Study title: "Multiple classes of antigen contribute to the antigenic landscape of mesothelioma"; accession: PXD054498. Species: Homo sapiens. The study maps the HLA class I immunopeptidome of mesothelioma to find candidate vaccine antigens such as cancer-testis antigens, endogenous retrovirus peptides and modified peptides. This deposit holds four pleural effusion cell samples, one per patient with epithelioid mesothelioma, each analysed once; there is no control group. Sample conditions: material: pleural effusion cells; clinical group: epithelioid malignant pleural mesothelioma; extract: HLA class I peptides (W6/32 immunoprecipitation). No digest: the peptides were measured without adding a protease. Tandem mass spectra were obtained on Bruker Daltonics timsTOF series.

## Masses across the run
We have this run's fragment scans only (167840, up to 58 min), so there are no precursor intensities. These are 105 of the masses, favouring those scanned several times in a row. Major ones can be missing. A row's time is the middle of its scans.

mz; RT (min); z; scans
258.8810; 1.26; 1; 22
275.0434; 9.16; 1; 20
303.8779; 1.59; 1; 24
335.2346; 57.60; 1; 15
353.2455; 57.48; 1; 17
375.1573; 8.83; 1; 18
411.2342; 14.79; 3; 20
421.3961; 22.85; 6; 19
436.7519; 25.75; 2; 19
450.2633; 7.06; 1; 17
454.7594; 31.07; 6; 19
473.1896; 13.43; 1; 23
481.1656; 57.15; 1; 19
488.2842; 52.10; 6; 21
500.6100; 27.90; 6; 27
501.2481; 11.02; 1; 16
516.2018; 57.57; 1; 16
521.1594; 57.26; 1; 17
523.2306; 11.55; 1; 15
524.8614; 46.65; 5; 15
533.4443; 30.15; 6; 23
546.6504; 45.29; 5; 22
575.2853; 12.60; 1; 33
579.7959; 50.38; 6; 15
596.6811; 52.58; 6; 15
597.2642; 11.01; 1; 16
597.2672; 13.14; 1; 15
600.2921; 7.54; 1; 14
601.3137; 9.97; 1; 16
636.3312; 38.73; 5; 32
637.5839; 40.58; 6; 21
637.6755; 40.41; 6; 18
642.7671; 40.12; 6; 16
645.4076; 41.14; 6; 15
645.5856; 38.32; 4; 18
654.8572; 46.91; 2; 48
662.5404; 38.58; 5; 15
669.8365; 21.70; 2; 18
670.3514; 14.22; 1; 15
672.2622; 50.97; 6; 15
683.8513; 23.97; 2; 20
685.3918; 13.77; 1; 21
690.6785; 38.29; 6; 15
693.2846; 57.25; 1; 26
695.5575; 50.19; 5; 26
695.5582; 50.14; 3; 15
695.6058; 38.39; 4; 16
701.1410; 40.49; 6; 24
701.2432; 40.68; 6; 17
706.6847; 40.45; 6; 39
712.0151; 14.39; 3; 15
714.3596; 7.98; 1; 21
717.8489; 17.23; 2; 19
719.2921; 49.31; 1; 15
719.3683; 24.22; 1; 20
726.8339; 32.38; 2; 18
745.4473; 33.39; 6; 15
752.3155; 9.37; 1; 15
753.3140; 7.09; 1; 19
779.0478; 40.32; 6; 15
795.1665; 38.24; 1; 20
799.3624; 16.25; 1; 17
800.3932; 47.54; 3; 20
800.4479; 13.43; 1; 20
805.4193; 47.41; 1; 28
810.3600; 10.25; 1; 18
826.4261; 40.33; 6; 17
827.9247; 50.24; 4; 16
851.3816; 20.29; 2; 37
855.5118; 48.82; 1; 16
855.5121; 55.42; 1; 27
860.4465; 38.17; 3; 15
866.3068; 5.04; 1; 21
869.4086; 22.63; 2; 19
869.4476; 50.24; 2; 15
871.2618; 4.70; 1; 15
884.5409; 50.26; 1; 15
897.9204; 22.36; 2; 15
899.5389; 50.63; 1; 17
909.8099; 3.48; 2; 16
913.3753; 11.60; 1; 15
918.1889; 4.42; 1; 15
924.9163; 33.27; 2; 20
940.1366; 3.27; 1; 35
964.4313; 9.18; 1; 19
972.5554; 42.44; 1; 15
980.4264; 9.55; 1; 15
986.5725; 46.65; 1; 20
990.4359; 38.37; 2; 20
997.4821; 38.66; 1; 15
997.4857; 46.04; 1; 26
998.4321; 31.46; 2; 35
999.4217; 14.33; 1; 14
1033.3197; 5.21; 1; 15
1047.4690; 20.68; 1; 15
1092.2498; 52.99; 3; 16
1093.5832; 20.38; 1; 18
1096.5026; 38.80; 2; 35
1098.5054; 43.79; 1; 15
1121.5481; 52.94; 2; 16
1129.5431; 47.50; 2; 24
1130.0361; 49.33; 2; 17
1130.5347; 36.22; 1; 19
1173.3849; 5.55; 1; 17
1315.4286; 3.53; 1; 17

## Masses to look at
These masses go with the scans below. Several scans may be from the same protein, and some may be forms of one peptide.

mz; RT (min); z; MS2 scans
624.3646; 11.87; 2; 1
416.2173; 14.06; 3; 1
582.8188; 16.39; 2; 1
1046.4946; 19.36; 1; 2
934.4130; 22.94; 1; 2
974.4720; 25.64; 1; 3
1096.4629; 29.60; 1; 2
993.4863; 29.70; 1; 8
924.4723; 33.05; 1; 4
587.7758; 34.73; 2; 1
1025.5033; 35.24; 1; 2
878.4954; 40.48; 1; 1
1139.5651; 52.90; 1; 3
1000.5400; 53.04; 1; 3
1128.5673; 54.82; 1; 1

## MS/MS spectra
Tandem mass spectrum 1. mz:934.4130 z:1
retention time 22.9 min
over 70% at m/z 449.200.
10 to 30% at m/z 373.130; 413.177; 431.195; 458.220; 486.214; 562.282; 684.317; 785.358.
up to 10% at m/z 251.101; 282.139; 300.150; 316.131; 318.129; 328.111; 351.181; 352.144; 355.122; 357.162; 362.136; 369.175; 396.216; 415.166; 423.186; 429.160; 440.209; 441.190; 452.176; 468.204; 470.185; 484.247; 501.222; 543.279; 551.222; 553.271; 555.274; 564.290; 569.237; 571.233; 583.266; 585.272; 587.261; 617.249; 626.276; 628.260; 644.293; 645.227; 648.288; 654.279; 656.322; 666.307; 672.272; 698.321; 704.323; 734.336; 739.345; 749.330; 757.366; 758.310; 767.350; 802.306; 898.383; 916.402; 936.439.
Ion assignments: {"y2": 251.101, "int. PTT-H2O": 282.139, "int. PTT": 300.150, "y3": 352.144, "b4-H2O": 355.122, "b4": 373.130, "y4-H2O": 431.195, "y4": 449.200, "a5": 458.220, "b5-H2O": 468.204, "b5": 486.214, "a6": 555.274, "y5": 562.282, "b6": 583.266, "a7": 656.322, "b7-H2O": 666.307, "b7": 684.317, "y7": 734.336, "a8": 757.366, "b8-H2O": 767.350, "b8": 785.358, "prec-H2O": 916.402}
Assignment: AEGDLPTTM, probability 0.99

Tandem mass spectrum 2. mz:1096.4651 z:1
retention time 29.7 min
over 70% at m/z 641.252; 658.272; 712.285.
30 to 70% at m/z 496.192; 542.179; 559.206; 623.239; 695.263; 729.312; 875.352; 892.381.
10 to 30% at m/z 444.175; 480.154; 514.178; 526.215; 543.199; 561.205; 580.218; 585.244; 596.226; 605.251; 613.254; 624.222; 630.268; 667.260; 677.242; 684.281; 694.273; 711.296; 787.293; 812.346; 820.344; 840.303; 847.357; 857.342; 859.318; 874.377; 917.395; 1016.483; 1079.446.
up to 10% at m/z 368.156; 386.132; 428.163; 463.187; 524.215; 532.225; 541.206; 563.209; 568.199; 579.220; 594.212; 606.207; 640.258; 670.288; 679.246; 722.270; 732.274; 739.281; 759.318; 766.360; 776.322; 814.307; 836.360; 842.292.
Ion assignments: {"y2": 368.156, "int. TNNN": 444.175, "b5-H2O": 541.206, "b5-NH3": 542.179, "b5": 559.206, "b6-H2O": 640.258, "b6-NH3": 641.252, "b6": 658.272, "b7-H2O": 711.296, "b7-NH3": 712.285, "b7": 729.312, "y6": 766.360, "b8-H2O": 874.377, "b8-NH3": 875.352, "b8": 892.381, "prec-NH3": 1079.446}
Assignment: DTNNNVAYW, probability 0.99

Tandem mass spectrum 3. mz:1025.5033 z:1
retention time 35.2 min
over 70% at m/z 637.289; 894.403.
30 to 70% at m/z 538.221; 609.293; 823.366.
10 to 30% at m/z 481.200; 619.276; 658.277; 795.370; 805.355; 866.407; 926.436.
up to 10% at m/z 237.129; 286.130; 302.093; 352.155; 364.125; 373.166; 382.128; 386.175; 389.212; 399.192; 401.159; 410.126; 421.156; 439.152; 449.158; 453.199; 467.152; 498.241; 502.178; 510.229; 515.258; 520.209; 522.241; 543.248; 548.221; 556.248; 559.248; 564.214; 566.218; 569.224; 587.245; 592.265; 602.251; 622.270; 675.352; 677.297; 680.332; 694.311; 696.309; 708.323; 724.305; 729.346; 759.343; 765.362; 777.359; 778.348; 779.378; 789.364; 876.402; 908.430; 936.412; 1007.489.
Ion assignments: {"b2": 237.129, "int. DEG": 302.093, "b3": 352.155, "int. HDE-H2O": 364.125, "int. HDE": 382.128, "y3": 389.212, "int. DEGV": 401.159, "int. HDEG": 439.152, "a4": 453.199, "b4": 481.200, "a5": 510.229, "b5-H2O": 520.209, "b5": 538.221, "a6": 609.293, "b6-H2O": 619.276, "b6": 637.289, "y7": 789.364, "a7": 795.370, "b7-H2O": 805.355, "b7": 823.366, "a8": 866.407, "b8-H2O": 876.402, "b8": 894.403, "y8-H2O": 908.430, "y8": 926.436, "prec-H2O": 1007.489}
Assignment: VHDEGVWAL, probability 0.99

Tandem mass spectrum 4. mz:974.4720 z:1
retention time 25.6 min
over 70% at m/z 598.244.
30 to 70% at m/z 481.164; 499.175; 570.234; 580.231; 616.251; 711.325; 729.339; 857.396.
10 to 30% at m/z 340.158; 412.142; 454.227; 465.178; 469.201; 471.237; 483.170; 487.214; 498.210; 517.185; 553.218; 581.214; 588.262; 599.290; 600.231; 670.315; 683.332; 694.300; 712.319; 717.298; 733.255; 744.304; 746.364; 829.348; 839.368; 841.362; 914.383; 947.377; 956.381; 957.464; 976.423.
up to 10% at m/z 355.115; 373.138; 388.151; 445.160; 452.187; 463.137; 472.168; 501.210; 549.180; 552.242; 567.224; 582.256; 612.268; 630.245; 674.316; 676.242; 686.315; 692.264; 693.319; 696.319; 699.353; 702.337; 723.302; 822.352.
Ion assignments: {"b3": 373.138, "int. ENGS": 388.151, "b4-H2O": 412.142, "b5-H2O": 499.175, "b5": 517.185, "a6": 588.262, "b6-H2O": 598.244, "b6": 616.251, "y7-NH3": 699.353, "b7-H2O": 711.325, "b7-NH3": 712.319, "b7": 729.339, "b8": 857.396, "prec-NH3": 957.464}
Assignment: EENGSVLQV, probability 0.95

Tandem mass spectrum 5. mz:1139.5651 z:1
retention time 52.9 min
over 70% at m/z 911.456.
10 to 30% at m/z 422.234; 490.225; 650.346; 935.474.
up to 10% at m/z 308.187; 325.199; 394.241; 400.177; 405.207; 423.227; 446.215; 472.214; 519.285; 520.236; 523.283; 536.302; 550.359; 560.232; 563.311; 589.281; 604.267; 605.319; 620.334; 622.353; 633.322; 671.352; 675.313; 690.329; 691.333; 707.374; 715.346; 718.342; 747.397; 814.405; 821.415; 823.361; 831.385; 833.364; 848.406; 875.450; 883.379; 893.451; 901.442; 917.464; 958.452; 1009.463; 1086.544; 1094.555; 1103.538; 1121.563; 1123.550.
Ion assignments: {"int. NPTS": 400.177, "int. PPLN": 422.234, "y4-H2O": 472.214, "y4": 490.225, "int. PPLNP": 519.285, "int. PLNPT": 523.283, "b5": 536.302, "y5": 604.267, "int. PPLNPT": 620.334, "a6": 622.353, "b6-NH3": 633.322, "b6": 650.346, "b7": 747.397, "y7": 814.405, "y8-H2O": 893.451, "y8": 911.456, "b9-H2O": 917.464, "b9": 935.474, "prec-H2O": 1121.563}
Assignment: DLPPLNPTSW, probability 0.99

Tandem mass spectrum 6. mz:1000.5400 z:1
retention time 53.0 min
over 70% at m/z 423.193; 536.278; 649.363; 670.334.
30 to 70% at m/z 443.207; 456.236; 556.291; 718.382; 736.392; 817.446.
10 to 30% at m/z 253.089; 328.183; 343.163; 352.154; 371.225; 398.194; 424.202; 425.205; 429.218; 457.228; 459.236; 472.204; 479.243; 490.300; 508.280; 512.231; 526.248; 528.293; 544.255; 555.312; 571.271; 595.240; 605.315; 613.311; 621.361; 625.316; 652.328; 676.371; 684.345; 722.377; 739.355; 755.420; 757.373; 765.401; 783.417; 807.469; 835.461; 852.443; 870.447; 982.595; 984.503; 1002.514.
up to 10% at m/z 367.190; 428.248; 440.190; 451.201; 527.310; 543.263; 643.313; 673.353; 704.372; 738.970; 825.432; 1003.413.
Ion assignments: {"b2": 253.089, "b3": 352.154, "b4": 423.193, "b4 M+1": 424.202, "a5": 508.280, "b5": 536.278, "a6": 621.361, "b6": 649.363, "b7-H2O": 718.382, "b7": 736.392, "a8": 807.469, "b8-H2O": 817.446, "b8": 835.461}
Assignment: DHVALLSVF, probability 0.99

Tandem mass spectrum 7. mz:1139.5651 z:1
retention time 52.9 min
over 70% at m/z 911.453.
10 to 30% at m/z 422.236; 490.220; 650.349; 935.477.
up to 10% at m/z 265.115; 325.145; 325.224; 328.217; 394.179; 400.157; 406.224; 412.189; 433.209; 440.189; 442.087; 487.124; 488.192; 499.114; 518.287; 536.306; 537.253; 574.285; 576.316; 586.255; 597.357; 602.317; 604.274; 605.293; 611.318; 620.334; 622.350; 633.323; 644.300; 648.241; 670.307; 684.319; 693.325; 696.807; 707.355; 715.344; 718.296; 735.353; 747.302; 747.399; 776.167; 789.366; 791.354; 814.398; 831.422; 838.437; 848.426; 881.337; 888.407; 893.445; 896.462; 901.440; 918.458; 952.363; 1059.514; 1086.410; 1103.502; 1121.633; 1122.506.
The same precursor as scan 5 and at about the same time. Shared peaks include scan 5's b5, b6, b7, b9, y4, y5, y7 and y8.
Ion assignments: {"int. PPLN": 422.236, "y4": 490.220, "b5-H2O": 518.287, "b5": 536.306, "y5-H2O": 586.255, "y5": 604.274, "int. PPLNPT": 620.334, "a6": 622.350, "b6-NH3": 633.323, "b6": 650.349, "b7": 747.399, "y7": 814.398, "b8-NH3": 831.422, "b8": 848.426, "y8-H2O": 893.445, "y8": 911.453, "b9-NH3": 918.458, "b9": 935.477}
Assignment: DLPPLNPTSW, probability 0.99

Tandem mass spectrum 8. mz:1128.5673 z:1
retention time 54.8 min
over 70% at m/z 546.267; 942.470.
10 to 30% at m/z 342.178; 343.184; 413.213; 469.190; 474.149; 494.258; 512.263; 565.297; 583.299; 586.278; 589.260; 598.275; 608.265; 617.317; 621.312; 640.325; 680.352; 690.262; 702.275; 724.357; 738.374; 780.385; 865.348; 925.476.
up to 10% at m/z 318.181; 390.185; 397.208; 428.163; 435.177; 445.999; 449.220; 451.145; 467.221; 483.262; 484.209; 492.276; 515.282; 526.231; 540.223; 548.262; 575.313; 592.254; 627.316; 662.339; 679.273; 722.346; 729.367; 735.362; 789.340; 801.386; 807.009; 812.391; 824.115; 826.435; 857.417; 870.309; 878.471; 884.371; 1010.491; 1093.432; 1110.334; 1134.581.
Ion assignments: {"y2": 318.181, "int. PML": 342.178, "int. PDLA": 397.208, "int. LAPM": 413.213, "y3": 449.220, "b5-H2O": 494.258, "b5": 512.263, "y4": 546.267, "b6-H2O": 565.297, "b6": 583.299, "y5": 617.317, "b7-H2O": 662.339, "b7": 680.352, "y8": 942.470}
Assignment: SVPDLAPMLW, probability 0.99

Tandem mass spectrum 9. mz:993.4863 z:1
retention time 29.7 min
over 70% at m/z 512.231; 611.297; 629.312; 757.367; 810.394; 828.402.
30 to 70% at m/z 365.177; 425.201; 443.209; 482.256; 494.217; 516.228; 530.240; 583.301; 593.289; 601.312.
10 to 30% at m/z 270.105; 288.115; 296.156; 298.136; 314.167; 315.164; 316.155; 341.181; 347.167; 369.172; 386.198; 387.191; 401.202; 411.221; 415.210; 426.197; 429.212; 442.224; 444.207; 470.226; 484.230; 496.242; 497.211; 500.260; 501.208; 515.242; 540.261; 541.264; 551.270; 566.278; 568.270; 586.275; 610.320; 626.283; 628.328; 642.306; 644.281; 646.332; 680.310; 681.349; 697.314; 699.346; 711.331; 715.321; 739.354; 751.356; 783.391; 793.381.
Ion assignments: {"int. AES-H2O": 270.105, "int. AES": 288.115, "b3": 314.167, "int. SVQ": 315.164, "y3-H2O": 347.167, "y3": 365.177, "int. SVQA": 386.198, "int. IAES": 401.202, "a4": 415.210, "b4-H2O": 425.201, "b4-H2O M+1": 426.197, "b4": 443.209, "int. ESVQ": 444.207, "b5-H2O": 512.231, "b5": 530.240, "y5": 551.270, "a6": 601.312, "b6-H2O": 611.297, "b6": 629.312, "y6": 680.310, "b7-H2O": 739.354, "y7": 751.356, "b7": 757.367, "b8-H2O": 810.394, "b8": 828.402}
Assignment: EIAESVQAF, probability 0.99

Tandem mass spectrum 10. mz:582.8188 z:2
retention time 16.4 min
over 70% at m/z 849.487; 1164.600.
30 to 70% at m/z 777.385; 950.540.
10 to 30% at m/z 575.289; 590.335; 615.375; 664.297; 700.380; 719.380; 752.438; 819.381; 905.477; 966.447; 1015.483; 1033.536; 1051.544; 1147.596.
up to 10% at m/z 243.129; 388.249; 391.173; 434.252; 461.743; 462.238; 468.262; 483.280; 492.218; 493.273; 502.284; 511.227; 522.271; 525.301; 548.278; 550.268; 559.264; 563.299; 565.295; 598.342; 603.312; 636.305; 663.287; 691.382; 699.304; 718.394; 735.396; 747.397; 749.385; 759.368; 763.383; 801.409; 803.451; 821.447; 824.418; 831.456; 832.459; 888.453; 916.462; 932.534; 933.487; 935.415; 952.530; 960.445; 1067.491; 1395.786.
Ion assignments: {"y2-NH3": 243.129, "y3": 388.249, "int. PHNI": 462.238, "a5": 522.271, "y9++": 525.301, "b5": 550.268, "int. PHNIK": 590.335, "y5-NH3": 598.342, "y5": 615.375, "a6": 636.305, "b6": 664.297, "int. PHNIKQ": 718.394, "y6-NH3": 735.396, "a7": 749.385, "y6": 752.438, "b7-H2O": 759.368, "b7": 777.385, "y7-NH3": 832.459, "y7": 849.487, "b8-NH3": 888.453, "b8": 905.477, "y8-H2O": 932.534, "y8-NH3": 933.487, "y8": 950.540, "b9": 1033.536}
Assignment: DVTPHNIKQL, probability 0.99

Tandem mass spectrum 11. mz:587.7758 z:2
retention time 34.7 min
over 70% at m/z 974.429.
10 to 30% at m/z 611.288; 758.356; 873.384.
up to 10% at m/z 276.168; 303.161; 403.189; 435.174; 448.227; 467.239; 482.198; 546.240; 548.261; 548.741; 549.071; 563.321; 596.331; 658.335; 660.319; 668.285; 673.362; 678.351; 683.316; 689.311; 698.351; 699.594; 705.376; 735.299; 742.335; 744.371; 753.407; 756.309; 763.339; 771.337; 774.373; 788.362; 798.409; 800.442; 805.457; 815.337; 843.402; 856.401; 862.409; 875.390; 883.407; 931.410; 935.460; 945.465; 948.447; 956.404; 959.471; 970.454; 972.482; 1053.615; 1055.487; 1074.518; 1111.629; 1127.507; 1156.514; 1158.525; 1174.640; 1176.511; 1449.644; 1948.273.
Ion assignments: {"y3": 448.227, "int. FYR": 467.239, "y4": 611.288, "y5": 758.356, "y6": 873.384, "b8": 970.454, "y7": 974.429, "y8-H2O": 1055.487}
Assignment: TVTDFYRSW, probability 0.99

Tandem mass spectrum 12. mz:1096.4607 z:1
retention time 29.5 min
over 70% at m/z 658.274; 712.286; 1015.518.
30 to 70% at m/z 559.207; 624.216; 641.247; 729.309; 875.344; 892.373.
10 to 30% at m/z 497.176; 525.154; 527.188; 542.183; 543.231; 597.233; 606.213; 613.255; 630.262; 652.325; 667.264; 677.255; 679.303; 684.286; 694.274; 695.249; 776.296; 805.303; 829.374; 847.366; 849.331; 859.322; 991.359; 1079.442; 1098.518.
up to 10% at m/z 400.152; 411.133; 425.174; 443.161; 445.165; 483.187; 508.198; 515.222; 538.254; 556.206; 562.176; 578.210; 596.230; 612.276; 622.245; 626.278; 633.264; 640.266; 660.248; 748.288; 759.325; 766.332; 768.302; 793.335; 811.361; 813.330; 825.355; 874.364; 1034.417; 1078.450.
Same precursor as scan 2 and at about the same time. Shared peaks include that scan's b5, b6, b7 and b8.
Ion assignments: {"b4": 445.165, "b5-NH3": 542.183, "b5": 559.207, "b6-H2O": 640.266, "b6-NH3": 641.247, "b6": 658.274, "b7-NH3": 712.286, "b7": 729.309, "b8-H2O": 874.364, "b8-NH3": 875.344, "b8": 892.373, "prec-H2O": 1078.450, "prec-NH3": 1079.442}
Assignment: DTNNNVAYW, probability 0.99

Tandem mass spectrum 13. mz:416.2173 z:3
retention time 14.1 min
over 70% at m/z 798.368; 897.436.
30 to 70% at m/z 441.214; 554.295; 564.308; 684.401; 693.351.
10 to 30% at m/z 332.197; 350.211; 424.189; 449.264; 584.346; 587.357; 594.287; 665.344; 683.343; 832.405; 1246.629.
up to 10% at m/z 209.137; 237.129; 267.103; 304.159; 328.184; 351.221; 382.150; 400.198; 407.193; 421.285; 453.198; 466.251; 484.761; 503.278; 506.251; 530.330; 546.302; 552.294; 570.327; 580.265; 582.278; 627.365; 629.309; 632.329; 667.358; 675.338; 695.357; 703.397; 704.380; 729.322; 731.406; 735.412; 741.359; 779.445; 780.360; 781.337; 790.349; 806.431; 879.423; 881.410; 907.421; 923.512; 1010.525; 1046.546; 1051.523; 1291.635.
Ion assignments: {"a2": 209.137, "b2": 237.129, "int. HE": 267.103, "y2": 304.159, "int. IVD": 328.184, "b3": 350.211, "y3-NH3": 424.189, "y3": 441.214, "b5-H2O": 546.302, "y4": 554.295, "b5": 564.308, "b6-H2O": 675.338, "y5": 683.343, "b6": 693.351, "y6-H2O": 780.360, "y6-NH3": 781.337, "y6": 798.368, "b7": 806.431, "y7-H2O": 879.423, "y7": 897.436, "y8": 1010.525, "prec": 1246.629}
Assignment: HVIVDEIHER, probability 0.99

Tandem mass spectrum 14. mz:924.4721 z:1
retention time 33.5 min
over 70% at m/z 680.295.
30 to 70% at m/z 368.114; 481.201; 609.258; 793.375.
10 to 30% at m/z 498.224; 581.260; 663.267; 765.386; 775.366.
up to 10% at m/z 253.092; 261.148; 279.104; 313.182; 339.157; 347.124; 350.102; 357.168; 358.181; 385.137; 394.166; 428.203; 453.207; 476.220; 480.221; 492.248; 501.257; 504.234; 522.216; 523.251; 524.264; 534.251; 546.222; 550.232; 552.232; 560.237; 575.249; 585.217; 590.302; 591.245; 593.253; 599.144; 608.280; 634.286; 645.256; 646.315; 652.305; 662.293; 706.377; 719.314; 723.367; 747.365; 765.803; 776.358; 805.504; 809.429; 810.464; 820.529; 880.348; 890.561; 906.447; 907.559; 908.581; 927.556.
Ion assignments: {"b2": 253.092, "int. LQA": 313.182, "int. DLQ": 357.168, "b3": 368.114, "a4": 453.207, "b4": 481.201, "a5": 581.260, "b5-H2O": 591.245, "b5": 609.258, "a6": 652.305, "b6-H2O": 662.293, "b6-NH3": 663.267, "b6": 680.295, "a7": 765.386, "b7-H2O": 775.366, "b7-NH3": 776.358, "b7": 793.375, "y7": 809.429, "prec-H2O": 906.447}
Assignment: DHDLQAIL, probability 0.99

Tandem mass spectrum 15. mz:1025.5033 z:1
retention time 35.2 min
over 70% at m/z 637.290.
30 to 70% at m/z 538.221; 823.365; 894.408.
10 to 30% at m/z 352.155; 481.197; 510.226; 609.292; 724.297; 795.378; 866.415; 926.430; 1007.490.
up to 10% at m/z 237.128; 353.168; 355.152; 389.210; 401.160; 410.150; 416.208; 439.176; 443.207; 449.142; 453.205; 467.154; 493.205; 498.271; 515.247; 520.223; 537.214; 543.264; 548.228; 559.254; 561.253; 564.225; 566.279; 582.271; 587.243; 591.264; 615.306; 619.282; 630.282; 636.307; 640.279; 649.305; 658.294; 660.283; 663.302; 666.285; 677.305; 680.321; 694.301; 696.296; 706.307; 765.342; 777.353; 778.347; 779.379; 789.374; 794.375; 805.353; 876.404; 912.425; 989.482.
The same precursor as scan 3 and at about the same time. Recurring here: that scan's b4, b5, b6, b7, b8, y3, y7 and y8.
Ion assignments: {"b2": 237.128, "b3": 352.155, "y3": 389.210, "int. DEGV": 401.160, "a4": 453.205, "b4": 481.197, "a5": 510.226, "b5-H2O": 520.223, "b5": 538.221, "a6": 609.292, "b6-H2O": 619.282, "b6": 637.290, "y7": 789.374, "a7": 795.378, "b7-H2O": 805.353, "b7": 823.365, "a8": 866.415, "b8-H2O": 876.404, "b8": 894.408, "y8": 926.430, "prec-H2O": 1007.490}
Assignment: VHDEGVWAL, probability 0.99

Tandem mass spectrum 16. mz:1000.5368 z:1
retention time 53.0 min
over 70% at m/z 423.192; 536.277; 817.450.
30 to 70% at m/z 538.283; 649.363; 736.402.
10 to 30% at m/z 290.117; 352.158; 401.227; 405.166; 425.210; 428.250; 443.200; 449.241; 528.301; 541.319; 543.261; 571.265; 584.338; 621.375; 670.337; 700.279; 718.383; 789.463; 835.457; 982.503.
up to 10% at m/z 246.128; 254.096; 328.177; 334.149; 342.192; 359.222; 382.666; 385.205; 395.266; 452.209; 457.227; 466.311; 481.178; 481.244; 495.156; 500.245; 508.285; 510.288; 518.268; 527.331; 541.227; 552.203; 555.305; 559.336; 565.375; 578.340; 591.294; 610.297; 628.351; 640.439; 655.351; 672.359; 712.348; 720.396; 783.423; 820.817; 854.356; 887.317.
The same precursor as scan 6 and at about the same time. Shared peaks include scan 6's b3, b4, b5, b6, b7 and b8.
Ion assignments: {"b3": 352.158, "b4": 423.192, "a5": 508.285, "b5-H2O": 518.268, "b5": 536.277, "y5": 578.340, "b6": 649.363, "b7-H2O": 718.383, "b7": 736.402, "b8-H2O": 817.450, "b8": 835.457, "prec-H2O": 982.503}
Assignment: DHVALLSVF, probability 0.99

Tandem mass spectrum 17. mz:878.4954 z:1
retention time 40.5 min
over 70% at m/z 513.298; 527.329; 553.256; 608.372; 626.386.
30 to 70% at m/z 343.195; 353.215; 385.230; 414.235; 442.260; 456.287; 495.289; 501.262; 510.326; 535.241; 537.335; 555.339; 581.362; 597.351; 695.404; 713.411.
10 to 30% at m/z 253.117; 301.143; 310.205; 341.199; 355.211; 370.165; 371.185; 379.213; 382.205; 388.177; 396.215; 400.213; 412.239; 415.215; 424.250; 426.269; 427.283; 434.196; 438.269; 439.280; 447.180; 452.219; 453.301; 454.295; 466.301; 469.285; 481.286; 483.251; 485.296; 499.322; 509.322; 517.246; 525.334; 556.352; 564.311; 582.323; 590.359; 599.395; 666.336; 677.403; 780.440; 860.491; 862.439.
Ion assignments: {"y2": 253.117, "int. TGAA": 301.143, "int. LTGA": 343.195, "b4": 427.283, "y5-H2O": 434.196, "y5": 452.219, "b5-H2O": 466.301, "y6-H2O": 535.241, "b6-H2O": 537.335, "y6": 553.256, "b6": 555.339, "b6 M+1": 556.352, "b7-H2O": 608.372, "b7": 626.386, "y7": 666.336, "b8-H2O": 695.404, "b8": 713.411, "prec-H2O": 860.491}
Assignment: VLLTGAASF, probability 0.90; else VLLTGATGF, probability 0.05

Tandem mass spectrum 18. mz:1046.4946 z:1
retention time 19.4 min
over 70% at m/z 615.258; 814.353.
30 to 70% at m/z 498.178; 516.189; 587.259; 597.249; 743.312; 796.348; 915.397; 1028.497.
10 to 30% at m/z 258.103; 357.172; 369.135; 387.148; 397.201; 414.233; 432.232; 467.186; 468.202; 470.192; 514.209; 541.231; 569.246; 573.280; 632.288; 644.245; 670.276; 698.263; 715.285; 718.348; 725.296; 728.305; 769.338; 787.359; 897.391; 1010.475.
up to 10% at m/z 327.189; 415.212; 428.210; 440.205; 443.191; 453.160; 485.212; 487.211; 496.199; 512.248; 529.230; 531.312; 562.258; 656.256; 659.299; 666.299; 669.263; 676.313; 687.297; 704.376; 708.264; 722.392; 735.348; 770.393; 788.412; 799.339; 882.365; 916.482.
Ion assignments: {"int. EQ": 258.103, "int. QEV": 357.172, "b3": 387.148, "y4-H2O": 414.233, "y4-NH3": 415.212, "int. EVQA": 428.210, "b4-H2O": 498.178, "b4": 516.189, "y5": 531.312, "a5": 587.259, "b5-H2O": 597.249, "b5": 615.258, "b6-H2O": 725.296, "b6": 743.312, "y7-H2O": 770.393, "y7": 788.412, "b7-H2O": 796.348, "b7": 814.353, "b8-H2O": 897.391, "b8": 915.397}
Assignment: EEQEVQATL, probability 0.99

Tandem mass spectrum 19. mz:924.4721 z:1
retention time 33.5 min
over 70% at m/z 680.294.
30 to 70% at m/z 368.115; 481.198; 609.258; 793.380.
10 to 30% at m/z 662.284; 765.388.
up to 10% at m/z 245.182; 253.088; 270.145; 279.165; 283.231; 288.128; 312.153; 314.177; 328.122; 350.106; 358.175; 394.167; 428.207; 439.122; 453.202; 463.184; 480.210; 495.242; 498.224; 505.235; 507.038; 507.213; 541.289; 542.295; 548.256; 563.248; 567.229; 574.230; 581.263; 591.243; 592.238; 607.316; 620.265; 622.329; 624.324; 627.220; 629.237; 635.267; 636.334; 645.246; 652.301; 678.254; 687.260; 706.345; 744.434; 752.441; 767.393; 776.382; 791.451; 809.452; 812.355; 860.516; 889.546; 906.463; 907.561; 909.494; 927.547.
Same precursor as scan 14 and at about the same time. Shared peaks include that scan's b2, b3, b4, b5, b6 and b7.
Ion assignments: {"y2": 245.182, "b2": 253.088, "b3": 368.115, "int. DLQA": 428.207, "a4": 453.202, "b4-H2O": 463.184, "b4": 481.198, "a5": 581.263, "b5-H2O": 591.243, "b5-NH3": 592.238, "b5": 609.258, "a6": 652.301, "b6-H2O": 662.284, "b6": 680.294, "a7": 765.388, "y7-H2O": 791.451, "b7": 793.380, "y7": 809.452, "prec-H2O": 906.463}
Assignment: DHDLQAIL, probability 0.99

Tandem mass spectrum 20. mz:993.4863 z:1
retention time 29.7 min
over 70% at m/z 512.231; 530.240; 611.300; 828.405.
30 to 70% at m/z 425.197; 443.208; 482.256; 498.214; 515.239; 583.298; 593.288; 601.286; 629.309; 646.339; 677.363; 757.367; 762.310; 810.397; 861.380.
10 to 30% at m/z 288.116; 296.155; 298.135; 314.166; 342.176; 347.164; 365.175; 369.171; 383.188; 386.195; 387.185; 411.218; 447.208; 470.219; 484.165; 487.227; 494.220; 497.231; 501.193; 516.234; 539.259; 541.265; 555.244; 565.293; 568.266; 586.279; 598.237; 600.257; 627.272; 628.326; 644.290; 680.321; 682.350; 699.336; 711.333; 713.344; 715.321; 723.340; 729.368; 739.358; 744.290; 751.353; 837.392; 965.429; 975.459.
The same precursor as scan 9 and at about the same time. The peaks in common include that scan's b4, b5, b6, b7, b8, y3, y6 and y7.
Ion assignments: {"int. AES": 288.116, "b3": 314.166, "y3-H2O": 347.164, "y3": 365.175, "int. SVQA": 386.195, "int. AESV": 387.185, "b4-H2O": 425.197, "b4": 443.208, "b5-H2O": 512.231, "b5": 530.240, "b6-H2O": 611.300, "b6": 629.309, "y6": 680.321, "a7": 729.368, "b7-H2O": 739.358, "y7": 751.353, "b7": 757.367, "b8-H2O": 810.397, "b8": 828.405, "prec-H2O": 975.459}
Assignment: EIAESVQAF, probability 0.99

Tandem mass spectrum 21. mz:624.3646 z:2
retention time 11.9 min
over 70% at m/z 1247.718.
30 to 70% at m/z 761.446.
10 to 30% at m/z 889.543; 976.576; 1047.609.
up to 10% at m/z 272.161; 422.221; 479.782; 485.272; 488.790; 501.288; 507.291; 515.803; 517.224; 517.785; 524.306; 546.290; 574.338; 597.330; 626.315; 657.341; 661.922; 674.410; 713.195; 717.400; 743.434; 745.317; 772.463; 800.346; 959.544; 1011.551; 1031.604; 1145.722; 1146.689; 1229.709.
Ion assignments: {"b3": 272.161, "y9-H2O++": 479.782, "y9++": 488.790, "y10-NH3++": 515.803, "y10++": 524.306, "b7-H2O": 657.341, "y6": 674.410, "y7-H2O": 743.434, "y7": 761.446, "y8": 889.543, "y9-NH3": 959.544, "y9": 976.576, "y10": 1047.609, "y11": 1146.689, "prec": 1247.718}
Assignment: TVASKSTAIITR, probability 0.99

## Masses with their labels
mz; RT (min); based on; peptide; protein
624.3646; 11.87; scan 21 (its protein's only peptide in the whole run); TVASKSTAIITR; FRAS1 (rests on one peptide)
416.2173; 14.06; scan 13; HVIVDEIHER; DHX9
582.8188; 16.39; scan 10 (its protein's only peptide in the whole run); DVTPHNIKQL; NAA50 (rests on one peptide)
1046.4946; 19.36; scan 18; EEQEVQATL; DHX9
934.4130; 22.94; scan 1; AEGDLPTTM; DHX9
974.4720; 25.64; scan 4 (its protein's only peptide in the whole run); EENGSVLQV; SGSH (rests on one peptide)
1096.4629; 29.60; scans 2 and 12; DTNNNVAYW; WDR48
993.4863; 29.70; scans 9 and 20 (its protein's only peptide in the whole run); EIAESVQAF; AAGAB (rests on one peptide)
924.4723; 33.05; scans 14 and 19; DHDLQAIL; DHX9
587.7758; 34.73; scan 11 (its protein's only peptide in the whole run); TVTDFYRSW; EXTL3 (rests on one peptide)
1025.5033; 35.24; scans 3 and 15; VHDEGVWAL; WDR48
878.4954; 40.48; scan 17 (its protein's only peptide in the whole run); VLLTGAASF; MGST3 (rests on one peptide)
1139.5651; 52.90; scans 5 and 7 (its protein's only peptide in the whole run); DLPPLNPTSW; SPNS1 (rests on one peptide)
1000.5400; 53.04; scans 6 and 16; DHVALLSVF; DHX9
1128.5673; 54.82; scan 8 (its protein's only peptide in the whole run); SVPDLAPMLW; CNOT9 (rests on one peptide)

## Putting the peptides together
- Scans 1, 6, 13, 14, 16, 18 and 19: 5 peptides of ATP-dependent RNA helicase A (DHX9, Q08211). These scans cover residues 101-109, 153-161, 375-382, 507-516 and 914-922 of its 1270 residues.
- Scans 2, 3, 12 and 15: 2 peptides of WD repeat-containing protein 48 (WDR48, Q8TAF3). These scans cover residues 250-258 and 379-387 of its 677 residues.